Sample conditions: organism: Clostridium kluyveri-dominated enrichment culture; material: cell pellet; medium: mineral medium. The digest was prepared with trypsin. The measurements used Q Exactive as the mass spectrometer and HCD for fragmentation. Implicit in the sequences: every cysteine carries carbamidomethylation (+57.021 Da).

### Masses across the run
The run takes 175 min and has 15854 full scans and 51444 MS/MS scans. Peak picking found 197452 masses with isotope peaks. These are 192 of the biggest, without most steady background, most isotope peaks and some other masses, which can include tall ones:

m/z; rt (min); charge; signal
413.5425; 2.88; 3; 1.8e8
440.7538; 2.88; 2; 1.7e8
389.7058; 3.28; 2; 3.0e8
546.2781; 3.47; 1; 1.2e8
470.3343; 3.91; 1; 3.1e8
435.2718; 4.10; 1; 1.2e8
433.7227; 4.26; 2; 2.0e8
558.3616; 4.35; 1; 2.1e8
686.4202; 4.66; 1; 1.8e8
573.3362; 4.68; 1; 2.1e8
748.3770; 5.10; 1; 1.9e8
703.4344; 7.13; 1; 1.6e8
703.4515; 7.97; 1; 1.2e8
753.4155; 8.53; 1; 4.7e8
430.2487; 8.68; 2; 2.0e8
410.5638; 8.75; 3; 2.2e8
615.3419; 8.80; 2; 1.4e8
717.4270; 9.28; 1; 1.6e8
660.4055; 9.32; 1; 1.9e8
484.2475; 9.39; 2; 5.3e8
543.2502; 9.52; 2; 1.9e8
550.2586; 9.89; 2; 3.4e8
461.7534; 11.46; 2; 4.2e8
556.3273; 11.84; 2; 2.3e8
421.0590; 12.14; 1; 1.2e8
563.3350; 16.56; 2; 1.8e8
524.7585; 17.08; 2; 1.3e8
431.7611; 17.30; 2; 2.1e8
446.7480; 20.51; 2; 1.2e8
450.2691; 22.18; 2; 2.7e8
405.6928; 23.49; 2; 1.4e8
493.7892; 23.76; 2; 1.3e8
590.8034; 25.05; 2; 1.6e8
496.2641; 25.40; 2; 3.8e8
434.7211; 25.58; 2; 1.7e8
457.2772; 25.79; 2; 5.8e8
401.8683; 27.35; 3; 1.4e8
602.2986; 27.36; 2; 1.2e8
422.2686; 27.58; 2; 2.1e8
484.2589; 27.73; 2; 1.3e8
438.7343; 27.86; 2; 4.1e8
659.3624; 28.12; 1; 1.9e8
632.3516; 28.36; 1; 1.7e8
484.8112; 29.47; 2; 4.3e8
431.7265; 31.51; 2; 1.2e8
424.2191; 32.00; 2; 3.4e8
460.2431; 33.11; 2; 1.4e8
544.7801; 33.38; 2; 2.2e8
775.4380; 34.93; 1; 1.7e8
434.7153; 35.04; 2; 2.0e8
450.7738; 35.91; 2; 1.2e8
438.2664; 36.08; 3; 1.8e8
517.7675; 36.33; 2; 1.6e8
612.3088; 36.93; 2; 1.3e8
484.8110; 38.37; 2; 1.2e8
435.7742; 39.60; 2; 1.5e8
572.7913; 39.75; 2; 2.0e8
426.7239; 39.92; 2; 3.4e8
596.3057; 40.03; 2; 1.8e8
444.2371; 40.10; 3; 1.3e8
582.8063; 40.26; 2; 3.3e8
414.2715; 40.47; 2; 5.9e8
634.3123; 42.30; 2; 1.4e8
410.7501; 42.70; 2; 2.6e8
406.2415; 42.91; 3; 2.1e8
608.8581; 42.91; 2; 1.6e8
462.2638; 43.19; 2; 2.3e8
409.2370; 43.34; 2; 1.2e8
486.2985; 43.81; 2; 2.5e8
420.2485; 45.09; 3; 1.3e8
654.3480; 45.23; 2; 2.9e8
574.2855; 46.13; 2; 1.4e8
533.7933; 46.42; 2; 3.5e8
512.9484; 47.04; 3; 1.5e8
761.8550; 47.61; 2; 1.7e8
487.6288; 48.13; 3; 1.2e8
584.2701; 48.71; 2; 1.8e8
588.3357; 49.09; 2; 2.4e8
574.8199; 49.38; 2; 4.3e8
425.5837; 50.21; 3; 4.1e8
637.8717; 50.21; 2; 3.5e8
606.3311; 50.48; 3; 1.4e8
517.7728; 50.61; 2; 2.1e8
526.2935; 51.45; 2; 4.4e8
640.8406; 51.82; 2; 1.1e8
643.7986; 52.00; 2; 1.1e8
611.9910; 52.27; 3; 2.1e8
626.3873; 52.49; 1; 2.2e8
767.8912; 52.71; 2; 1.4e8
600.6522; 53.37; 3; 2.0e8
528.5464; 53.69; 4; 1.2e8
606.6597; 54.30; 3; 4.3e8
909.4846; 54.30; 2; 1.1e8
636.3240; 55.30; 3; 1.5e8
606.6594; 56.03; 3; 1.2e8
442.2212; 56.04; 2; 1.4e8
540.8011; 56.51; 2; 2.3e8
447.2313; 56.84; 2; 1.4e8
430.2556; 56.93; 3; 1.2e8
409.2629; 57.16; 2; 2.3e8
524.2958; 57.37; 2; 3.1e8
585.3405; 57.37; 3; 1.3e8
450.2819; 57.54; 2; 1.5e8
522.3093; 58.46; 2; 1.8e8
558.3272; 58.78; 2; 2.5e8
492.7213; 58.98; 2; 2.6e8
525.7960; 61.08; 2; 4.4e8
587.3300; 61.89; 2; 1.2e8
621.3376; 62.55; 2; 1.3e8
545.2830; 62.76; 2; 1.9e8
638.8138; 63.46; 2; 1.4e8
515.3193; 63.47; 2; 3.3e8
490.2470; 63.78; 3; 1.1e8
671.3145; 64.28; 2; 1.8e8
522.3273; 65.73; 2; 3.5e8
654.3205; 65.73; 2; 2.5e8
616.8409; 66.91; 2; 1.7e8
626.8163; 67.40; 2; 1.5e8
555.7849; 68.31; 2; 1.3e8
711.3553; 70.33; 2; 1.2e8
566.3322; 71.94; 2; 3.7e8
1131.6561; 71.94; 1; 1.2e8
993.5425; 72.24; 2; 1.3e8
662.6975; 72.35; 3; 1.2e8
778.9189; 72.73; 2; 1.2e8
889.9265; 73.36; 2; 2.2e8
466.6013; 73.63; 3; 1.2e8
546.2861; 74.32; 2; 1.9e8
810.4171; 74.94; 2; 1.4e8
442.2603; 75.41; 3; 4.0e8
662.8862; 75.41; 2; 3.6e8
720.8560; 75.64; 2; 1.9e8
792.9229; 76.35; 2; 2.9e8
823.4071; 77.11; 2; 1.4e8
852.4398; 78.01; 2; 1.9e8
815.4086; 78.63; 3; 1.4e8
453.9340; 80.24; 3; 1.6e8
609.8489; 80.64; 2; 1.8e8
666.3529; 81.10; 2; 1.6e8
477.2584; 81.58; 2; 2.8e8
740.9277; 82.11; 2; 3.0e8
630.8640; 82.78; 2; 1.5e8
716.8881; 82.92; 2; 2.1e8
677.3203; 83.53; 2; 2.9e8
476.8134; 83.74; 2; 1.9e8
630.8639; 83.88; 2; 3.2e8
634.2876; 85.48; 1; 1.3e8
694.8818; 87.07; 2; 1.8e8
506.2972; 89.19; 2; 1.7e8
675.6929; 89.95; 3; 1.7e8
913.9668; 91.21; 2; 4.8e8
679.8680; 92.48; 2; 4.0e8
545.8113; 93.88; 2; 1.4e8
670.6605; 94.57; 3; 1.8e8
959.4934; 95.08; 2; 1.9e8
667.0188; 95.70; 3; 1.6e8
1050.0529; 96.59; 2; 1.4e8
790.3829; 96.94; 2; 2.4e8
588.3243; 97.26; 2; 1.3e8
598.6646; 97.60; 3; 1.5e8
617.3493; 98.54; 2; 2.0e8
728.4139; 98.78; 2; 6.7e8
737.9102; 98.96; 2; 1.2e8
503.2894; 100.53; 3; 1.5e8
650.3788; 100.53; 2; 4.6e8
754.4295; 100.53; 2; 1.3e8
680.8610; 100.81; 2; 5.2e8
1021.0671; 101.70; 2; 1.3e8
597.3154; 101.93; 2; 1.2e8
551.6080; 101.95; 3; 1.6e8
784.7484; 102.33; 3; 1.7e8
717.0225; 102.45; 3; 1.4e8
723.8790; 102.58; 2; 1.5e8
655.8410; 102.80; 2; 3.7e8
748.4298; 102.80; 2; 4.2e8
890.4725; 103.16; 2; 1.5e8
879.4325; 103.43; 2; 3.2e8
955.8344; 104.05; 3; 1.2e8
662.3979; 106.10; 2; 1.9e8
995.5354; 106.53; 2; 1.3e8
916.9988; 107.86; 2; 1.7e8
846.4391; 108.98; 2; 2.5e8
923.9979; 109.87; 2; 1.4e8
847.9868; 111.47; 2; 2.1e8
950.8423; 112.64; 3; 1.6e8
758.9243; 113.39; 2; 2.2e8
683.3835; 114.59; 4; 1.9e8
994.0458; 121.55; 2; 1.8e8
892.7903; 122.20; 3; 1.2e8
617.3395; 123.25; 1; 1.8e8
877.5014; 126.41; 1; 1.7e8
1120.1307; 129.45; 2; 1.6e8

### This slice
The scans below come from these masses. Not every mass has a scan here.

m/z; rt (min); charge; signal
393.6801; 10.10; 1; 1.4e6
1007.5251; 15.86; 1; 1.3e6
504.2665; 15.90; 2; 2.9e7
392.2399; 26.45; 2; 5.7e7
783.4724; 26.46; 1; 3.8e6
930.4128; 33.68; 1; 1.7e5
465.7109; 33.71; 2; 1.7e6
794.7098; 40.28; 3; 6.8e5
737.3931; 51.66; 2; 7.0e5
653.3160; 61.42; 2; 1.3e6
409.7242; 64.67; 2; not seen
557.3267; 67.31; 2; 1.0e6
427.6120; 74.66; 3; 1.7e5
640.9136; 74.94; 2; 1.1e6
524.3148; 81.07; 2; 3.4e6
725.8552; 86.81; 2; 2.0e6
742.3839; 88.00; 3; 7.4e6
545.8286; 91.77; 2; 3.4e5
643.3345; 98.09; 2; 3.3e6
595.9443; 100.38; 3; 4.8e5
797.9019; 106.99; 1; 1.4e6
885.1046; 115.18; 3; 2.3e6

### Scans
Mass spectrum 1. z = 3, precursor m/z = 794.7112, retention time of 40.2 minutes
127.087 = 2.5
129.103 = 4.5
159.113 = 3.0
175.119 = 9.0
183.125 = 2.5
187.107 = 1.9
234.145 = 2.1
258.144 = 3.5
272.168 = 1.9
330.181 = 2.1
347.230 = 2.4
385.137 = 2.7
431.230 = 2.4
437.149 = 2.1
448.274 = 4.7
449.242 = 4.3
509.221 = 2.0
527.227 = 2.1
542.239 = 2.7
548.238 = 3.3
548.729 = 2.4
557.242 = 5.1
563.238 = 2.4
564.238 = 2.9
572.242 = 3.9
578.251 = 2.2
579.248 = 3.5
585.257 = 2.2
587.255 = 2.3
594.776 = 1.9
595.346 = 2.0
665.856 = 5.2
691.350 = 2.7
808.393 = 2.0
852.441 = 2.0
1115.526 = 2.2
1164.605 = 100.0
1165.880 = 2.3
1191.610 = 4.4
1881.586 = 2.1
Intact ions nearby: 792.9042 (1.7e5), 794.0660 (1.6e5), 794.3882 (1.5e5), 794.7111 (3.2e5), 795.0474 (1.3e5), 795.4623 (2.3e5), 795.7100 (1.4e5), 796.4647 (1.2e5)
Interpretation: no peptide assigned

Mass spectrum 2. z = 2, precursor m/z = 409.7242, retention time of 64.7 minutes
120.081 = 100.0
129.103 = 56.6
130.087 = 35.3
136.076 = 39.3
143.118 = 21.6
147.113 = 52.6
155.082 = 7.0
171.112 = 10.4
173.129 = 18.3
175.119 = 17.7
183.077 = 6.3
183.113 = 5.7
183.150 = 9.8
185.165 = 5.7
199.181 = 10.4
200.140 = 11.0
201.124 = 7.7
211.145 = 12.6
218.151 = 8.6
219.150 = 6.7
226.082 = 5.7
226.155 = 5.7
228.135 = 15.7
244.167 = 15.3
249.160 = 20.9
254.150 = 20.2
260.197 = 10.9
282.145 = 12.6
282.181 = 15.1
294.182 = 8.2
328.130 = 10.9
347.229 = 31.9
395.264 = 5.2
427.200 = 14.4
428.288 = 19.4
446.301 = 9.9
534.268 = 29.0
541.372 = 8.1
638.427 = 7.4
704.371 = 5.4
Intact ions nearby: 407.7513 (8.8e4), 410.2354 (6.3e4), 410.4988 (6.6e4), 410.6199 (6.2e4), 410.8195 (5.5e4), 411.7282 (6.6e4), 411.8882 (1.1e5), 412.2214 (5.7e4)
Interpretation: [Gln->pyro-Glu]-QNFVSLK
Confidence: 85%
Not ruled out: n/a
Labelled peaks: F immonium = 120.081, y1-H2O+ = 129.103, y1-NH3+ = 130.087, y1+ = 147.113, b2+ = 226.082, y2+ = 260.197, y3+ = 347.229, y4-H2O+ = 428.288, y4+ = 446.301

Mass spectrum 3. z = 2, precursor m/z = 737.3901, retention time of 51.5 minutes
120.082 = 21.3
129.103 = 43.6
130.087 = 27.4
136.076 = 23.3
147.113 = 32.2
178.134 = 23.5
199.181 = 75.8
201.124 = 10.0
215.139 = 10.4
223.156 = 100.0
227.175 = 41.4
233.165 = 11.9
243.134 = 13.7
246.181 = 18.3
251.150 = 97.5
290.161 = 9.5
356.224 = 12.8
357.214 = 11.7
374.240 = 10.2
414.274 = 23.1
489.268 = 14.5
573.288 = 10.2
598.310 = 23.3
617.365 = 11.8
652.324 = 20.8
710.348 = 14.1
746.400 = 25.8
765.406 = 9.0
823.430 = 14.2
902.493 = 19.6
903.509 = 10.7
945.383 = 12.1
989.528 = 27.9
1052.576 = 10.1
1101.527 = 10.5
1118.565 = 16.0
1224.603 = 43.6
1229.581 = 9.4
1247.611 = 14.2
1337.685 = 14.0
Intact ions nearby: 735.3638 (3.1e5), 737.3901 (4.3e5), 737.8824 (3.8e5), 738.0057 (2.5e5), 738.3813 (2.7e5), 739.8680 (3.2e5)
Interpretation: LLEESGVENTGVVK
Confidence: 99%
Not ruled out: n/a
Labelled peaks: y1-H2O+ = 129.103, y1-NH3+ = 130.087, y1+ = 147.113, a2+ = 199.181, b2+ = 227.175, y2+ = 246.181, internal-TGVV = 357.214, y6+ = 617.365, y7+ = 746.400, y9+ = 902.493, y10+ = 989.528, y11+ = 1118.565, y12+ = 1247.611
Further peaks fit a co-eluting peptide: HLTTEQIYDQVK [z=2] - b2+ = 251.150, y3+ = 374.240, y4+ = 489.268, b6+ = 710.348, b7+ = 823.430, b9+ = 1101.527, y10+ = 1224.603, b10+ = 1229.581

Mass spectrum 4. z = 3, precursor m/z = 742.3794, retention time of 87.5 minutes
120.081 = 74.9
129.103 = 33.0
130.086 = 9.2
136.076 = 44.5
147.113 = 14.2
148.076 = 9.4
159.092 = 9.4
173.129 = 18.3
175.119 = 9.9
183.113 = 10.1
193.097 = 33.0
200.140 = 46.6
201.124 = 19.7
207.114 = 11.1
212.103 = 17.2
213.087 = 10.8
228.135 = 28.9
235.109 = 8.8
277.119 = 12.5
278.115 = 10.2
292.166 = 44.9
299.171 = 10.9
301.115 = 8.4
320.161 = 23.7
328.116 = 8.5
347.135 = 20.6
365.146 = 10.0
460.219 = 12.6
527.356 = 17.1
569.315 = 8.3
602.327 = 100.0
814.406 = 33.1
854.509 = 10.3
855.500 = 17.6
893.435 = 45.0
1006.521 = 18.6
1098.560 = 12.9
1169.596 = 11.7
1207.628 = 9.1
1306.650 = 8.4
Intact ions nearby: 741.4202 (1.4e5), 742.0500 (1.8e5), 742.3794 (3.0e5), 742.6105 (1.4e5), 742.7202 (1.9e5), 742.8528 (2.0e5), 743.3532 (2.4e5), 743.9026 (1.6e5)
Interpretation: LSFETLQVHAGQVPDPTTGAR with an M+1 precursor
Confidence: 50%
Not ruled out: LSFETLQ[Deamidated]VHAGQVPDPTTGAR 40%
Labelled peaks, taking the likeliest candidate: F immonium = 120.081, a2+ = 173.129, y1+ = 175.119, b2-H2O+ = 183.113, b2+ = 201.124, y6+ = 602.327, y8+ = 814.406, y11+ = 1098.560, y12+ = 1169.596, y13+ = 1306.650

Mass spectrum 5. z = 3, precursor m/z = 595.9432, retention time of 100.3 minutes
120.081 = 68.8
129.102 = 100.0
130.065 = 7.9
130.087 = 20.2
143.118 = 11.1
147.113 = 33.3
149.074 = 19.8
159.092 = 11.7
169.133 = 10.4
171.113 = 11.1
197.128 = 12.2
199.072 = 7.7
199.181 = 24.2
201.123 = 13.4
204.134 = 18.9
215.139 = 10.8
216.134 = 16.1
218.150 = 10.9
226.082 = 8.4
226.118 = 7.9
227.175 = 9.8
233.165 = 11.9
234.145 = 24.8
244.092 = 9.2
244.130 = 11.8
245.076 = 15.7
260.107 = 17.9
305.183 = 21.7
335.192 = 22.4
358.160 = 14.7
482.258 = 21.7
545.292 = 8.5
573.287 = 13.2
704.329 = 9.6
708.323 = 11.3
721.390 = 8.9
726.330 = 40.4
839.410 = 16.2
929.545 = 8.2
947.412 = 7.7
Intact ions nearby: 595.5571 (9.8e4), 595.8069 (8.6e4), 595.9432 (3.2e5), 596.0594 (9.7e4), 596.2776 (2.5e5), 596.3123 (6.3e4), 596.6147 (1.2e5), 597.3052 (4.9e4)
Interpretation: SKDEIMNEIEDFTSK
Confidence: 99%
Not ruled out: n/a
Labelled peaks: F immonium = 120.081, y1-H2O+ = 129.102, y1-NH3+ = 130.087, y1+ = 147.113, b2+ = 216.134, internal-NE-H2O = 226.082, y2+ = 234.145, internal-NE = 244.092, internal-KD = 244.130, internal-DE = 245.076, y3+ = 335.192, internal-DEI = 358.160, y4+ = 482.258, a5+ = 545.292, b5+ = 573.287, b6+ = 704.329, y6-H2O+ = 708.323, y6+ = 726.330, y7+ = 839.410, b8+ = 947.412

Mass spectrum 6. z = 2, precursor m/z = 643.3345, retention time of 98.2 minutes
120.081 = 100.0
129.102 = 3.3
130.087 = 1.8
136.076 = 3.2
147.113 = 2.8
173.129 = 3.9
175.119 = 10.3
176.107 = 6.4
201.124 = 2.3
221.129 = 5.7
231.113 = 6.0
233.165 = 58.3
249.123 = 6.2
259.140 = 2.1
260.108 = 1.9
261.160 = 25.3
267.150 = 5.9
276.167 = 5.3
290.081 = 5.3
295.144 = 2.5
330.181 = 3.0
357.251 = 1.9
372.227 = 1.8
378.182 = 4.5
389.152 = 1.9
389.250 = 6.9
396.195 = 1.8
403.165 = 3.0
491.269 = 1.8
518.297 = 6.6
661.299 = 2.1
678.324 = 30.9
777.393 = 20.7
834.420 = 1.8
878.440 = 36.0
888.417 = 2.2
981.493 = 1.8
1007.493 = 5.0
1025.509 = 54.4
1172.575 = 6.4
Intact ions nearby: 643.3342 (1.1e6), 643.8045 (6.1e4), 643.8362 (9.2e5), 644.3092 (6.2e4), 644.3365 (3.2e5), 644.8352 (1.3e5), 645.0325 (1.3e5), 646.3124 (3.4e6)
Interpretation: LFFTVCEITR
Confidence: 99%
Not ruled out: n/a
Labelled peaks: F immonium = 120.081, internal-TV-CO = 173.129, y1+ = 175.119, internal-TV = 201.124, internal-FT-CO = 221.129, internal-FT-H2O = 231.113, a2+ = 233.165, internal-FT = 249.123, y2-NH3+ = 259.140, internal-VC = 260.108, b2+ = 261.160, internal-FF-CO = 267.150, y2+ = 276.167, internal-CE = 290.081, internal-FF = 295.144, y3-NH3+ = 372.227, internal-FFT-H2O = 378.182, internal-VCE = 389.152, y3+ = 389.250, internal-FFT = 396.195, internal-CEI = 403.165, b4-H2O+ = 491.269, y4+ = 518.297, y5-NH3+ = 661.299, y5+ = 678.324, y6+ = 777.393, y7+ = 878.440, y8-H2O+ = 1007.493, y8+ = 1025.509, y9+ = 1172.575

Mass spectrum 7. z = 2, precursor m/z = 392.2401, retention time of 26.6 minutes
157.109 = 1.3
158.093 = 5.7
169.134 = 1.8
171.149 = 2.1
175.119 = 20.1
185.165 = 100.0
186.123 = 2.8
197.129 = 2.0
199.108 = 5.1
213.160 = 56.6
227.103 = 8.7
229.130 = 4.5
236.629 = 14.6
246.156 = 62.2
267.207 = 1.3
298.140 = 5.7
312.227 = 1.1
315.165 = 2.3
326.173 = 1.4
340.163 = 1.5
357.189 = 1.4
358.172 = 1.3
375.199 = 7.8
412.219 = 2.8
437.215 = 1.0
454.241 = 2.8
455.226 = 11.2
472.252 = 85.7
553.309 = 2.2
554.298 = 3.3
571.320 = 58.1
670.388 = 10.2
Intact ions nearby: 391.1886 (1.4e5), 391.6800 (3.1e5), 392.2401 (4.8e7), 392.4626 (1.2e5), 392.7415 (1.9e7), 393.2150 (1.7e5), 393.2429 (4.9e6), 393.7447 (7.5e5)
Interpretation: LVVPEAR
Confidence: 99%
Not ruled out: n/a
Labelled peaks: y1-H2O+ = 157.109, y1-NH3+ = 158.093, internal-VP-CO = 169.134, y1+ = 175.119, a2+ = 185.165, internal-VP = 197.129, internal-PE-CO = 199.108, b2+ = 213.160, internal-PE = 227.103, y2-NH3+ = 229.130, y4++ = 236.629, y2+ = 246.156, internal-PEA = 298.140, b3+ = 312.227, internal-VPE = 326.173, y3-H2O+ = 357.189, y3-NH3+ = 358.172, y3+ = 375.199, y4-H2O+ = 454.241, y4-NH3+ = 455.226, y4+ = 472.252, y5-H2O+ = 553.309, y5-NH3+ = 554.298, y5+ = 571.320, y6+ = 670.388

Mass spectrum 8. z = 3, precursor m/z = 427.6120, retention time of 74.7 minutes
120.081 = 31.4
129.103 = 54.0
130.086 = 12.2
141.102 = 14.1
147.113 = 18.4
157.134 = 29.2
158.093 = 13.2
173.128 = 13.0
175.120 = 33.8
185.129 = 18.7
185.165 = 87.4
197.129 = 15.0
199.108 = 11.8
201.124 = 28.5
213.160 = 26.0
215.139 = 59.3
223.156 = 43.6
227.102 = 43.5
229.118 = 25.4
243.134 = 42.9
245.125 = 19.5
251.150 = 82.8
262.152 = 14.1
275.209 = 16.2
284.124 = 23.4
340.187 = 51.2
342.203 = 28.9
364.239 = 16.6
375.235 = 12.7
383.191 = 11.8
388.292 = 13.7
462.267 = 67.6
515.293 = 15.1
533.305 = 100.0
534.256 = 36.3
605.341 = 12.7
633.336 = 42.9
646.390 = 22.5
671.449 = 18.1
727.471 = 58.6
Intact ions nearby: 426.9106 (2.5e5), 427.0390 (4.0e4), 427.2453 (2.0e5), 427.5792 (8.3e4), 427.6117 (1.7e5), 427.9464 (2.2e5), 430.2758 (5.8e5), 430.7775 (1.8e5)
Interpretation: LVELVPEIIKK
Confidence: 99%
Not ruled out: n/a
Labelled peaks: y1-H2O+ = 129.103, y1-NH3+ = 130.086, y1+ = 147.113, a2+ = 185.165, b2+ = 213.160, y2+ = 275.209, internal-PEI = 340.187, b3+ = 342.203, y6++ = 364.239, y3+ = 388.292, y6+ = 727.471

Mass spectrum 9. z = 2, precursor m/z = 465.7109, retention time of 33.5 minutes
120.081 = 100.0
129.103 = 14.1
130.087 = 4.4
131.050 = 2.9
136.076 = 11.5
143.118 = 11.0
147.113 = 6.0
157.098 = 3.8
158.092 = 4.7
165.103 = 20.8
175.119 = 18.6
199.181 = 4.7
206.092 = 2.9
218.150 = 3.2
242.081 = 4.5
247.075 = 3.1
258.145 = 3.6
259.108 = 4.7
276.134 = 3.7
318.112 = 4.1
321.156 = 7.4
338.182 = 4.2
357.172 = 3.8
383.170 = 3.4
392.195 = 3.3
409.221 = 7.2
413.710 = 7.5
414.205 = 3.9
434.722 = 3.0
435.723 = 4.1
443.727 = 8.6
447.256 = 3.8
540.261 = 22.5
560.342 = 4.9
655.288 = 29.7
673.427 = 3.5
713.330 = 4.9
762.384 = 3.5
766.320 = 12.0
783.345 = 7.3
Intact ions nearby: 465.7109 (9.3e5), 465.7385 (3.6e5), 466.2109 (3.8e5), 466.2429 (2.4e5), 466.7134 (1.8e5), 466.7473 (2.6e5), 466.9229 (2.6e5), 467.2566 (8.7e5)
Interpretation: FQDMAYR
Confidence: 99%
Not ruled out: n/a
Labelled peaks: F immonium = 120.081, Y immonium = 136.076, y1-NH3+ = 158.092, y1+ = 175.119, internal-DM = 247.075, b2-NH3+ = 259.108, b2+ = 276.134, internal-DMA = 318.112, y2-NH3+ = 321.156, y2+ = 338.182, y6-H2O++ = 383.170, y3-NH3+ = 392.195, y3+ = 409.221, y4+ = 540.261, y5+ = 655.288, y6-NH3+ = 766.320, y6+ = 783.345

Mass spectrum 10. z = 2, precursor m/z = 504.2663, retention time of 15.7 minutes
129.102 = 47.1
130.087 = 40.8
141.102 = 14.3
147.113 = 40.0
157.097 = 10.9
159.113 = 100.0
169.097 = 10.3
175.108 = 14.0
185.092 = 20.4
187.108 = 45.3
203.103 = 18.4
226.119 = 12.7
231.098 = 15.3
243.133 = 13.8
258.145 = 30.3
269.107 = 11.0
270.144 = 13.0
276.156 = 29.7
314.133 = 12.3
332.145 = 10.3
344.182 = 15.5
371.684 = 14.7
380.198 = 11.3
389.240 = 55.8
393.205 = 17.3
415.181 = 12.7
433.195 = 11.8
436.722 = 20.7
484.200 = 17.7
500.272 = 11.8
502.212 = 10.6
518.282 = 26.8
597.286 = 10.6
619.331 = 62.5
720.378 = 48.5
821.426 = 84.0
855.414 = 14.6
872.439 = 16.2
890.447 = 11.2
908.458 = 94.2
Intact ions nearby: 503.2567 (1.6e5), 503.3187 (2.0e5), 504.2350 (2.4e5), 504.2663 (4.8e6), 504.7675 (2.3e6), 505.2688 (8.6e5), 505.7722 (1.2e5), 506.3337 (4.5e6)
Interpretation: VSTTTELEK
Confidence: 99%
Not ruled out: n/a
Labelled peaks: y1-H2O+ = 129.102, y1-NH3+ = 130.087, y1+ = 147.113, a2+ = 159.113, b2-H2O+ = 169.097, internal-TT-CO = 175.108, internal-TT-H2O = 185.092, b2+ = 187.108, internal-TT = 203.103, internal-TE = 231.098, internal-EL = 243.133, y2-H2O+ = 258.145, b3-H2O+ = 270.144, y2+ = 276.156, internal-TTE-H2O = 314.133, internal-TTE = 332.145, internal-TEL = 344.182, y3+ = 389.240, internal-TTTE = 433.195, y4-H2O+ = 500.272, y4+ = 518.282, y5+ = 619.331, y6+ = 720.378, y7+ = 821.426, y8-H2O+ = 890.447, y8+ = 908.458

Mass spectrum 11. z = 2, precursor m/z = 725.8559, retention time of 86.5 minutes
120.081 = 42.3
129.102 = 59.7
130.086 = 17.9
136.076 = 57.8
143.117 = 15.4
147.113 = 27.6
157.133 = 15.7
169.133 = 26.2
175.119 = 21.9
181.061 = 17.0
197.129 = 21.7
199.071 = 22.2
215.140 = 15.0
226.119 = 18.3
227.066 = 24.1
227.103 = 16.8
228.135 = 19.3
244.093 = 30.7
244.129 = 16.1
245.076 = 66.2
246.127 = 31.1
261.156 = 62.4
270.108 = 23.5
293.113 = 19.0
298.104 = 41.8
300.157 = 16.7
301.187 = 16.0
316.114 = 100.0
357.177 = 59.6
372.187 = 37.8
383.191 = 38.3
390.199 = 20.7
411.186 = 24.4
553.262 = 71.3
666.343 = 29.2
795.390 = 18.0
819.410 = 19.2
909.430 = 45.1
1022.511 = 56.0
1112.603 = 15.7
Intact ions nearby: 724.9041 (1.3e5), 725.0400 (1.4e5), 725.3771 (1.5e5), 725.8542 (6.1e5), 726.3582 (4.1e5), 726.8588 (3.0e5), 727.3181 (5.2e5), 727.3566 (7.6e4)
Interpretation: EDALLNEIYENK
Confidence: 99%
Not ruled out: n/a
Labelled peaks: y1-H2O+ = 129.102, y1-NH3+ = 130.086, Y immonium = 136.076, y1+ = 147.113, b2-H2O+ = 227.066, internal-LN = 228.135, internal-NE = 244.093, y2-NH3+ = 244.129, b2+ = 245.076, y2+ = 261.156, internal-YE = 293.113, b3-H2O+ = 298.104, internal-DAL = 300.157, b3+ = 316.114, internal-LNE = 357.177, y3-H2O+ = 372.187, y3+ = 390.199, b4-H2O+ = 411.186, y4+ = 553.262, y5+ = 666.343, y6+ = 795.390, y7+ = 909.430, y8+ = 1022.511

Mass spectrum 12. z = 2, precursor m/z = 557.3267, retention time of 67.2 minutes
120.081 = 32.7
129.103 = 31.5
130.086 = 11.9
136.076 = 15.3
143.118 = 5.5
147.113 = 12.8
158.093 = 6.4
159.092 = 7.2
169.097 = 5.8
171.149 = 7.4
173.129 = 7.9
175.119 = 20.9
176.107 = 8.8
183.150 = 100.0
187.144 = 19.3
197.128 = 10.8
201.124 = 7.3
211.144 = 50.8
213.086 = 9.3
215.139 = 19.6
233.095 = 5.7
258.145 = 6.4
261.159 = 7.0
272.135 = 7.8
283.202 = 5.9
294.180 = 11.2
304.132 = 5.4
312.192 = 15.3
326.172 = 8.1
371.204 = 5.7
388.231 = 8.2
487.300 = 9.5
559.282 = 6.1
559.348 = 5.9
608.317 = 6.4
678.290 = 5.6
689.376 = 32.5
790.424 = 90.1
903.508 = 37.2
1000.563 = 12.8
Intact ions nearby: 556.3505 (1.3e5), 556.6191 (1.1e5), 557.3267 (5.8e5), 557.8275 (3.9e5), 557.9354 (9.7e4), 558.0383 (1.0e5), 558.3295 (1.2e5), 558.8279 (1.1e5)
Interpretation: LPITMAVVNR
Confidence: 99%
Not ruled out: n/a
Labelled peaks: y1-NH3+ = 158.093, y1+ = 175.119, a2+ = 183.150, internal-IT-CO = 187.144, internal-IT-H2O = 197.128, b2+ = 211.144, internal-IT = 215.139, internal-TM = 233.095, y2-NH3+ = 272.135, internal-PIT-H2O = 294.180, internal-TMA = 304.132, internal-PIT = 312.192, y3-NH3+ = 371.204, y3+ = 388.231, y4+ = 487.300, y6+ = 689.376, y7+ = 790.424, y8+ = 903.508, y9+ = 1000.563

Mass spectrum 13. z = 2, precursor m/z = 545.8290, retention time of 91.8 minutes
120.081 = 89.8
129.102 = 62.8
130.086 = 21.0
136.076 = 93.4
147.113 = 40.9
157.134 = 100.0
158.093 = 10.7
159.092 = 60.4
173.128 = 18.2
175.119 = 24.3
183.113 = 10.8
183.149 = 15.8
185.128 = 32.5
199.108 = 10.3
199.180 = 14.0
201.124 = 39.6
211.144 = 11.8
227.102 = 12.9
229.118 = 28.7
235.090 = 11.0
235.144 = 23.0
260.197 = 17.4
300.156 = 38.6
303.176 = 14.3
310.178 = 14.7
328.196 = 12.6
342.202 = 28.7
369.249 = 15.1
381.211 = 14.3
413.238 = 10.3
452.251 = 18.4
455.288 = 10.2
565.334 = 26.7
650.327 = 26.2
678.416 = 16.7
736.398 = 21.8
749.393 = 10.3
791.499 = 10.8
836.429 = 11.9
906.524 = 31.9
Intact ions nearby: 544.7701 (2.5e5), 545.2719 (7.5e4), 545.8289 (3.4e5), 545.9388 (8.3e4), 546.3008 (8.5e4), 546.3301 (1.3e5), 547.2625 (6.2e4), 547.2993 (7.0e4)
Interpretation: ALDIILAAYK
Confidence: 99%
Not ruled out: n/a
Labelled peaks: y1-H2O+ = 129.102, y1-NH3+ = 130.086, Y immonium = 136.076, y1+ = 147.113, a2+ = 157.134, b2+ = 185.128, internal-LD-CO = 201.124, internal-LD = 229.118, b3+ = 300.156, y2+ = 310.178, internal-LDI = 342.202, internal-ILAA = 369.249, y3+ = 381.211, b4+ = 413.238, y4+ = 452.251, internal-LDII = 455.288, y5+ = 565.334, y6+ = 678.416, y7+ = 791.499, y8+ = 906.524

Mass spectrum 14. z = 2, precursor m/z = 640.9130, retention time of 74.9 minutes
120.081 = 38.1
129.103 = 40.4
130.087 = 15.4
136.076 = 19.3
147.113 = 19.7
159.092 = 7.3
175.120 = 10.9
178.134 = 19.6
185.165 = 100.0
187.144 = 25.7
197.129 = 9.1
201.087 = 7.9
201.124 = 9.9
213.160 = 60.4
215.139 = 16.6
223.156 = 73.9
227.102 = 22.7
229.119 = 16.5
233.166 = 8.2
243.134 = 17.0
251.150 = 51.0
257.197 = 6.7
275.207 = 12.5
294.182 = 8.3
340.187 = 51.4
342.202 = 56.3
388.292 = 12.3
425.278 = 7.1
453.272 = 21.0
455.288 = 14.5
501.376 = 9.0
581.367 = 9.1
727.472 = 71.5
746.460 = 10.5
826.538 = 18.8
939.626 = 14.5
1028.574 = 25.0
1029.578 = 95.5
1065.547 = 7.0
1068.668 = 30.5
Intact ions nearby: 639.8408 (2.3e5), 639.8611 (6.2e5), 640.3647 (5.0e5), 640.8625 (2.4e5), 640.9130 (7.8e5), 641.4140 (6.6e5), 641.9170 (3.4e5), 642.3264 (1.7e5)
Same neutral mass as scan 8, in a different charge state and at about the same time. Recurring here: that scan's b2+, b3+, y1+, y2+, y3+ and y6+.
Interpretation: LVELVPEIIKK
Confidence: 99%
Not ruled out: n/a
Labelled peaks: y1-H2O+ = 129.103, y1-NH3+ = 130.087, y1+ = 147.113, a2+ = 185.165, internal-VP = 197.129, internal-VE-CO = 201.124, b2+ = 213.160, internal-EL-CO = 215.139, internal-PE = 227.102, internal-VE = 229.119, internal-EL = 243.134, y2-H2O+ = 257.197, y2+ = 275.207, internal-PEI = 340.187, b3+ = 342.202, y3+ = 388.292, internal-PEII = 453.272, b4+ = 455.288, y4+ = 501.376, internal-PEIIK = 581.367, y6+ = 727.472, y7+ = 826.538, y8+ = 939.626, y9+ = 1068.668

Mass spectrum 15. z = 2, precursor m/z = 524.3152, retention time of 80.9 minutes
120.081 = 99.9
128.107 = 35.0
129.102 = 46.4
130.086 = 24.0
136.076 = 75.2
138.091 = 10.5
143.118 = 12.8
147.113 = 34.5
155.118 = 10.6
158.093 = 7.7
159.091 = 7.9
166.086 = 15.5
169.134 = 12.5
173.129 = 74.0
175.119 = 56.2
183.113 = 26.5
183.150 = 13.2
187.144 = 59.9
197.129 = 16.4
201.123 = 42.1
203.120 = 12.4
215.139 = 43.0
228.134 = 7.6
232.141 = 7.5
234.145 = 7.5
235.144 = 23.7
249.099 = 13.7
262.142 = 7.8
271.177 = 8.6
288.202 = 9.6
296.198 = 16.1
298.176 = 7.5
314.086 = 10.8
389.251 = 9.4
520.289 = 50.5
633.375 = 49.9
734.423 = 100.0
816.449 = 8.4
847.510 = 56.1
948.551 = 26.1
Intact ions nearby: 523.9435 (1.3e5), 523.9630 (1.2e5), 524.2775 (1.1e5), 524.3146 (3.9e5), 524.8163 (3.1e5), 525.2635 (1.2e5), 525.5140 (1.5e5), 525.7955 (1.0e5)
Interpretation: VTITLMTIR
Confidence: 99%
Not ruled out: n/a
Labelled peaks: y1-NH3+ = 158.093, a2+ = 173.129, y1+ = 175.119, b2-H2O+ = 183.113, internal-TI-CO = 187.144, internal-TI-H2O = 197.129, b2+ = 201.123, internal-TI = 215.139, y2-NH3+ = 271.177, y2+ = 288.202, b3-H2O+ = 296.198, y3+ = 389.251, y4+ = 520.289, y5+ = 633.375, y6+ = 734.423, y7+ = 847.510, y8+ = 948.551

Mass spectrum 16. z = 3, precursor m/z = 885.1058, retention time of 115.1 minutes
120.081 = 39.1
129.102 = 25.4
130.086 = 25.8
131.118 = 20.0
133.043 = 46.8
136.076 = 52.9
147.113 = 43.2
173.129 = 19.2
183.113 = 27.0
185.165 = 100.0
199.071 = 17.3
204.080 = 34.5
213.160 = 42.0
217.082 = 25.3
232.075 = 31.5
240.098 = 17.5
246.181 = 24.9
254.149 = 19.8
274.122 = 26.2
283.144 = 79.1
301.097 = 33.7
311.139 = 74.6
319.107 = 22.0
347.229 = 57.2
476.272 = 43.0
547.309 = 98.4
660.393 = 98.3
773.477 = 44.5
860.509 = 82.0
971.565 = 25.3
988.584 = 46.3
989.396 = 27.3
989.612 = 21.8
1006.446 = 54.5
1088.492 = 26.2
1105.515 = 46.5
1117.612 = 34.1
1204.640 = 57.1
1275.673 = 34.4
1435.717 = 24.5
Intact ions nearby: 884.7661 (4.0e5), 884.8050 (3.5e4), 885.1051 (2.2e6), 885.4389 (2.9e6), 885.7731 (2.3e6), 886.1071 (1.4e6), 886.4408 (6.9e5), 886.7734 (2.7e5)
Interpretation: VIGSDTFDNGVICASEQSIIAETVK
Confidence: 99%
Not ruled out: n/a
Labelled peaks: F immonium = 120.081, y1-H2O+ = 129.102, y1-NH3+ = 130.086, C(cam) immonium = 133.043, y1+ = 147.113, a2+ = 185.165, internal-DT-H2O = 199.071, internal-CA-CO = 204.080, b2+ = 213.160, internal-DT = 217.082, internal-CA = 232.075, y2+ = 246.181, internal-IC = 274.122, internal-CAS-H2O = 301.097, internal-CAS = 319.107, y3+ = 347.229, y4+ = 476.272, y5+ = 547.309, y6+ = 660.393, y7+ = 773.477, y8+ = 860.509, b10+ = 1006.446, b11-NH3+ = 1088.492, b11+ = 1105.515, y10+ = 1117.612, y11+ = 1204.640, y12+ = 1275.673, y13+ = 1435.717

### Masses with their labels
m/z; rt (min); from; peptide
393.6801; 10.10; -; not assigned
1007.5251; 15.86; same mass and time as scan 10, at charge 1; VSTTTELEK
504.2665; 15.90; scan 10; VSTTTELEK
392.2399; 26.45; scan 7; LVVPEAR
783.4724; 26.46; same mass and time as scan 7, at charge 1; LVVPEAR
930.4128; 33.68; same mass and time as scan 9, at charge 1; FQDMAYR
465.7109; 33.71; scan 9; FQDMAYR
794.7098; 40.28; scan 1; not assigned
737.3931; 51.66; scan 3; LLEESGVENTGVVK
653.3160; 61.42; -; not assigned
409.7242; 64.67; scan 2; [Gln->pyro-Glu]-QNFVSLK
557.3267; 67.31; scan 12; LPITMAVVNR
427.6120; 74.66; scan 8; LVELVPEIIKK
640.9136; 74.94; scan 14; LVELVPEIIKK
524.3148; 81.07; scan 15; VTITLMTIR
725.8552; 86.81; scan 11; EDALLNEIYENK
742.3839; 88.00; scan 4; LSFETLQVHAGQVPDPTTGAR with an M+1 precursor (uncertain)
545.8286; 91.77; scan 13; ALDIILAAYK
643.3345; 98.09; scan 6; LFFTVCEITR
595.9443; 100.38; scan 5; SKDEIMNEIEDFTSK
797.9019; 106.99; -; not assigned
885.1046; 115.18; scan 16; VIGSDTFDNGVICASEQSIIAETVK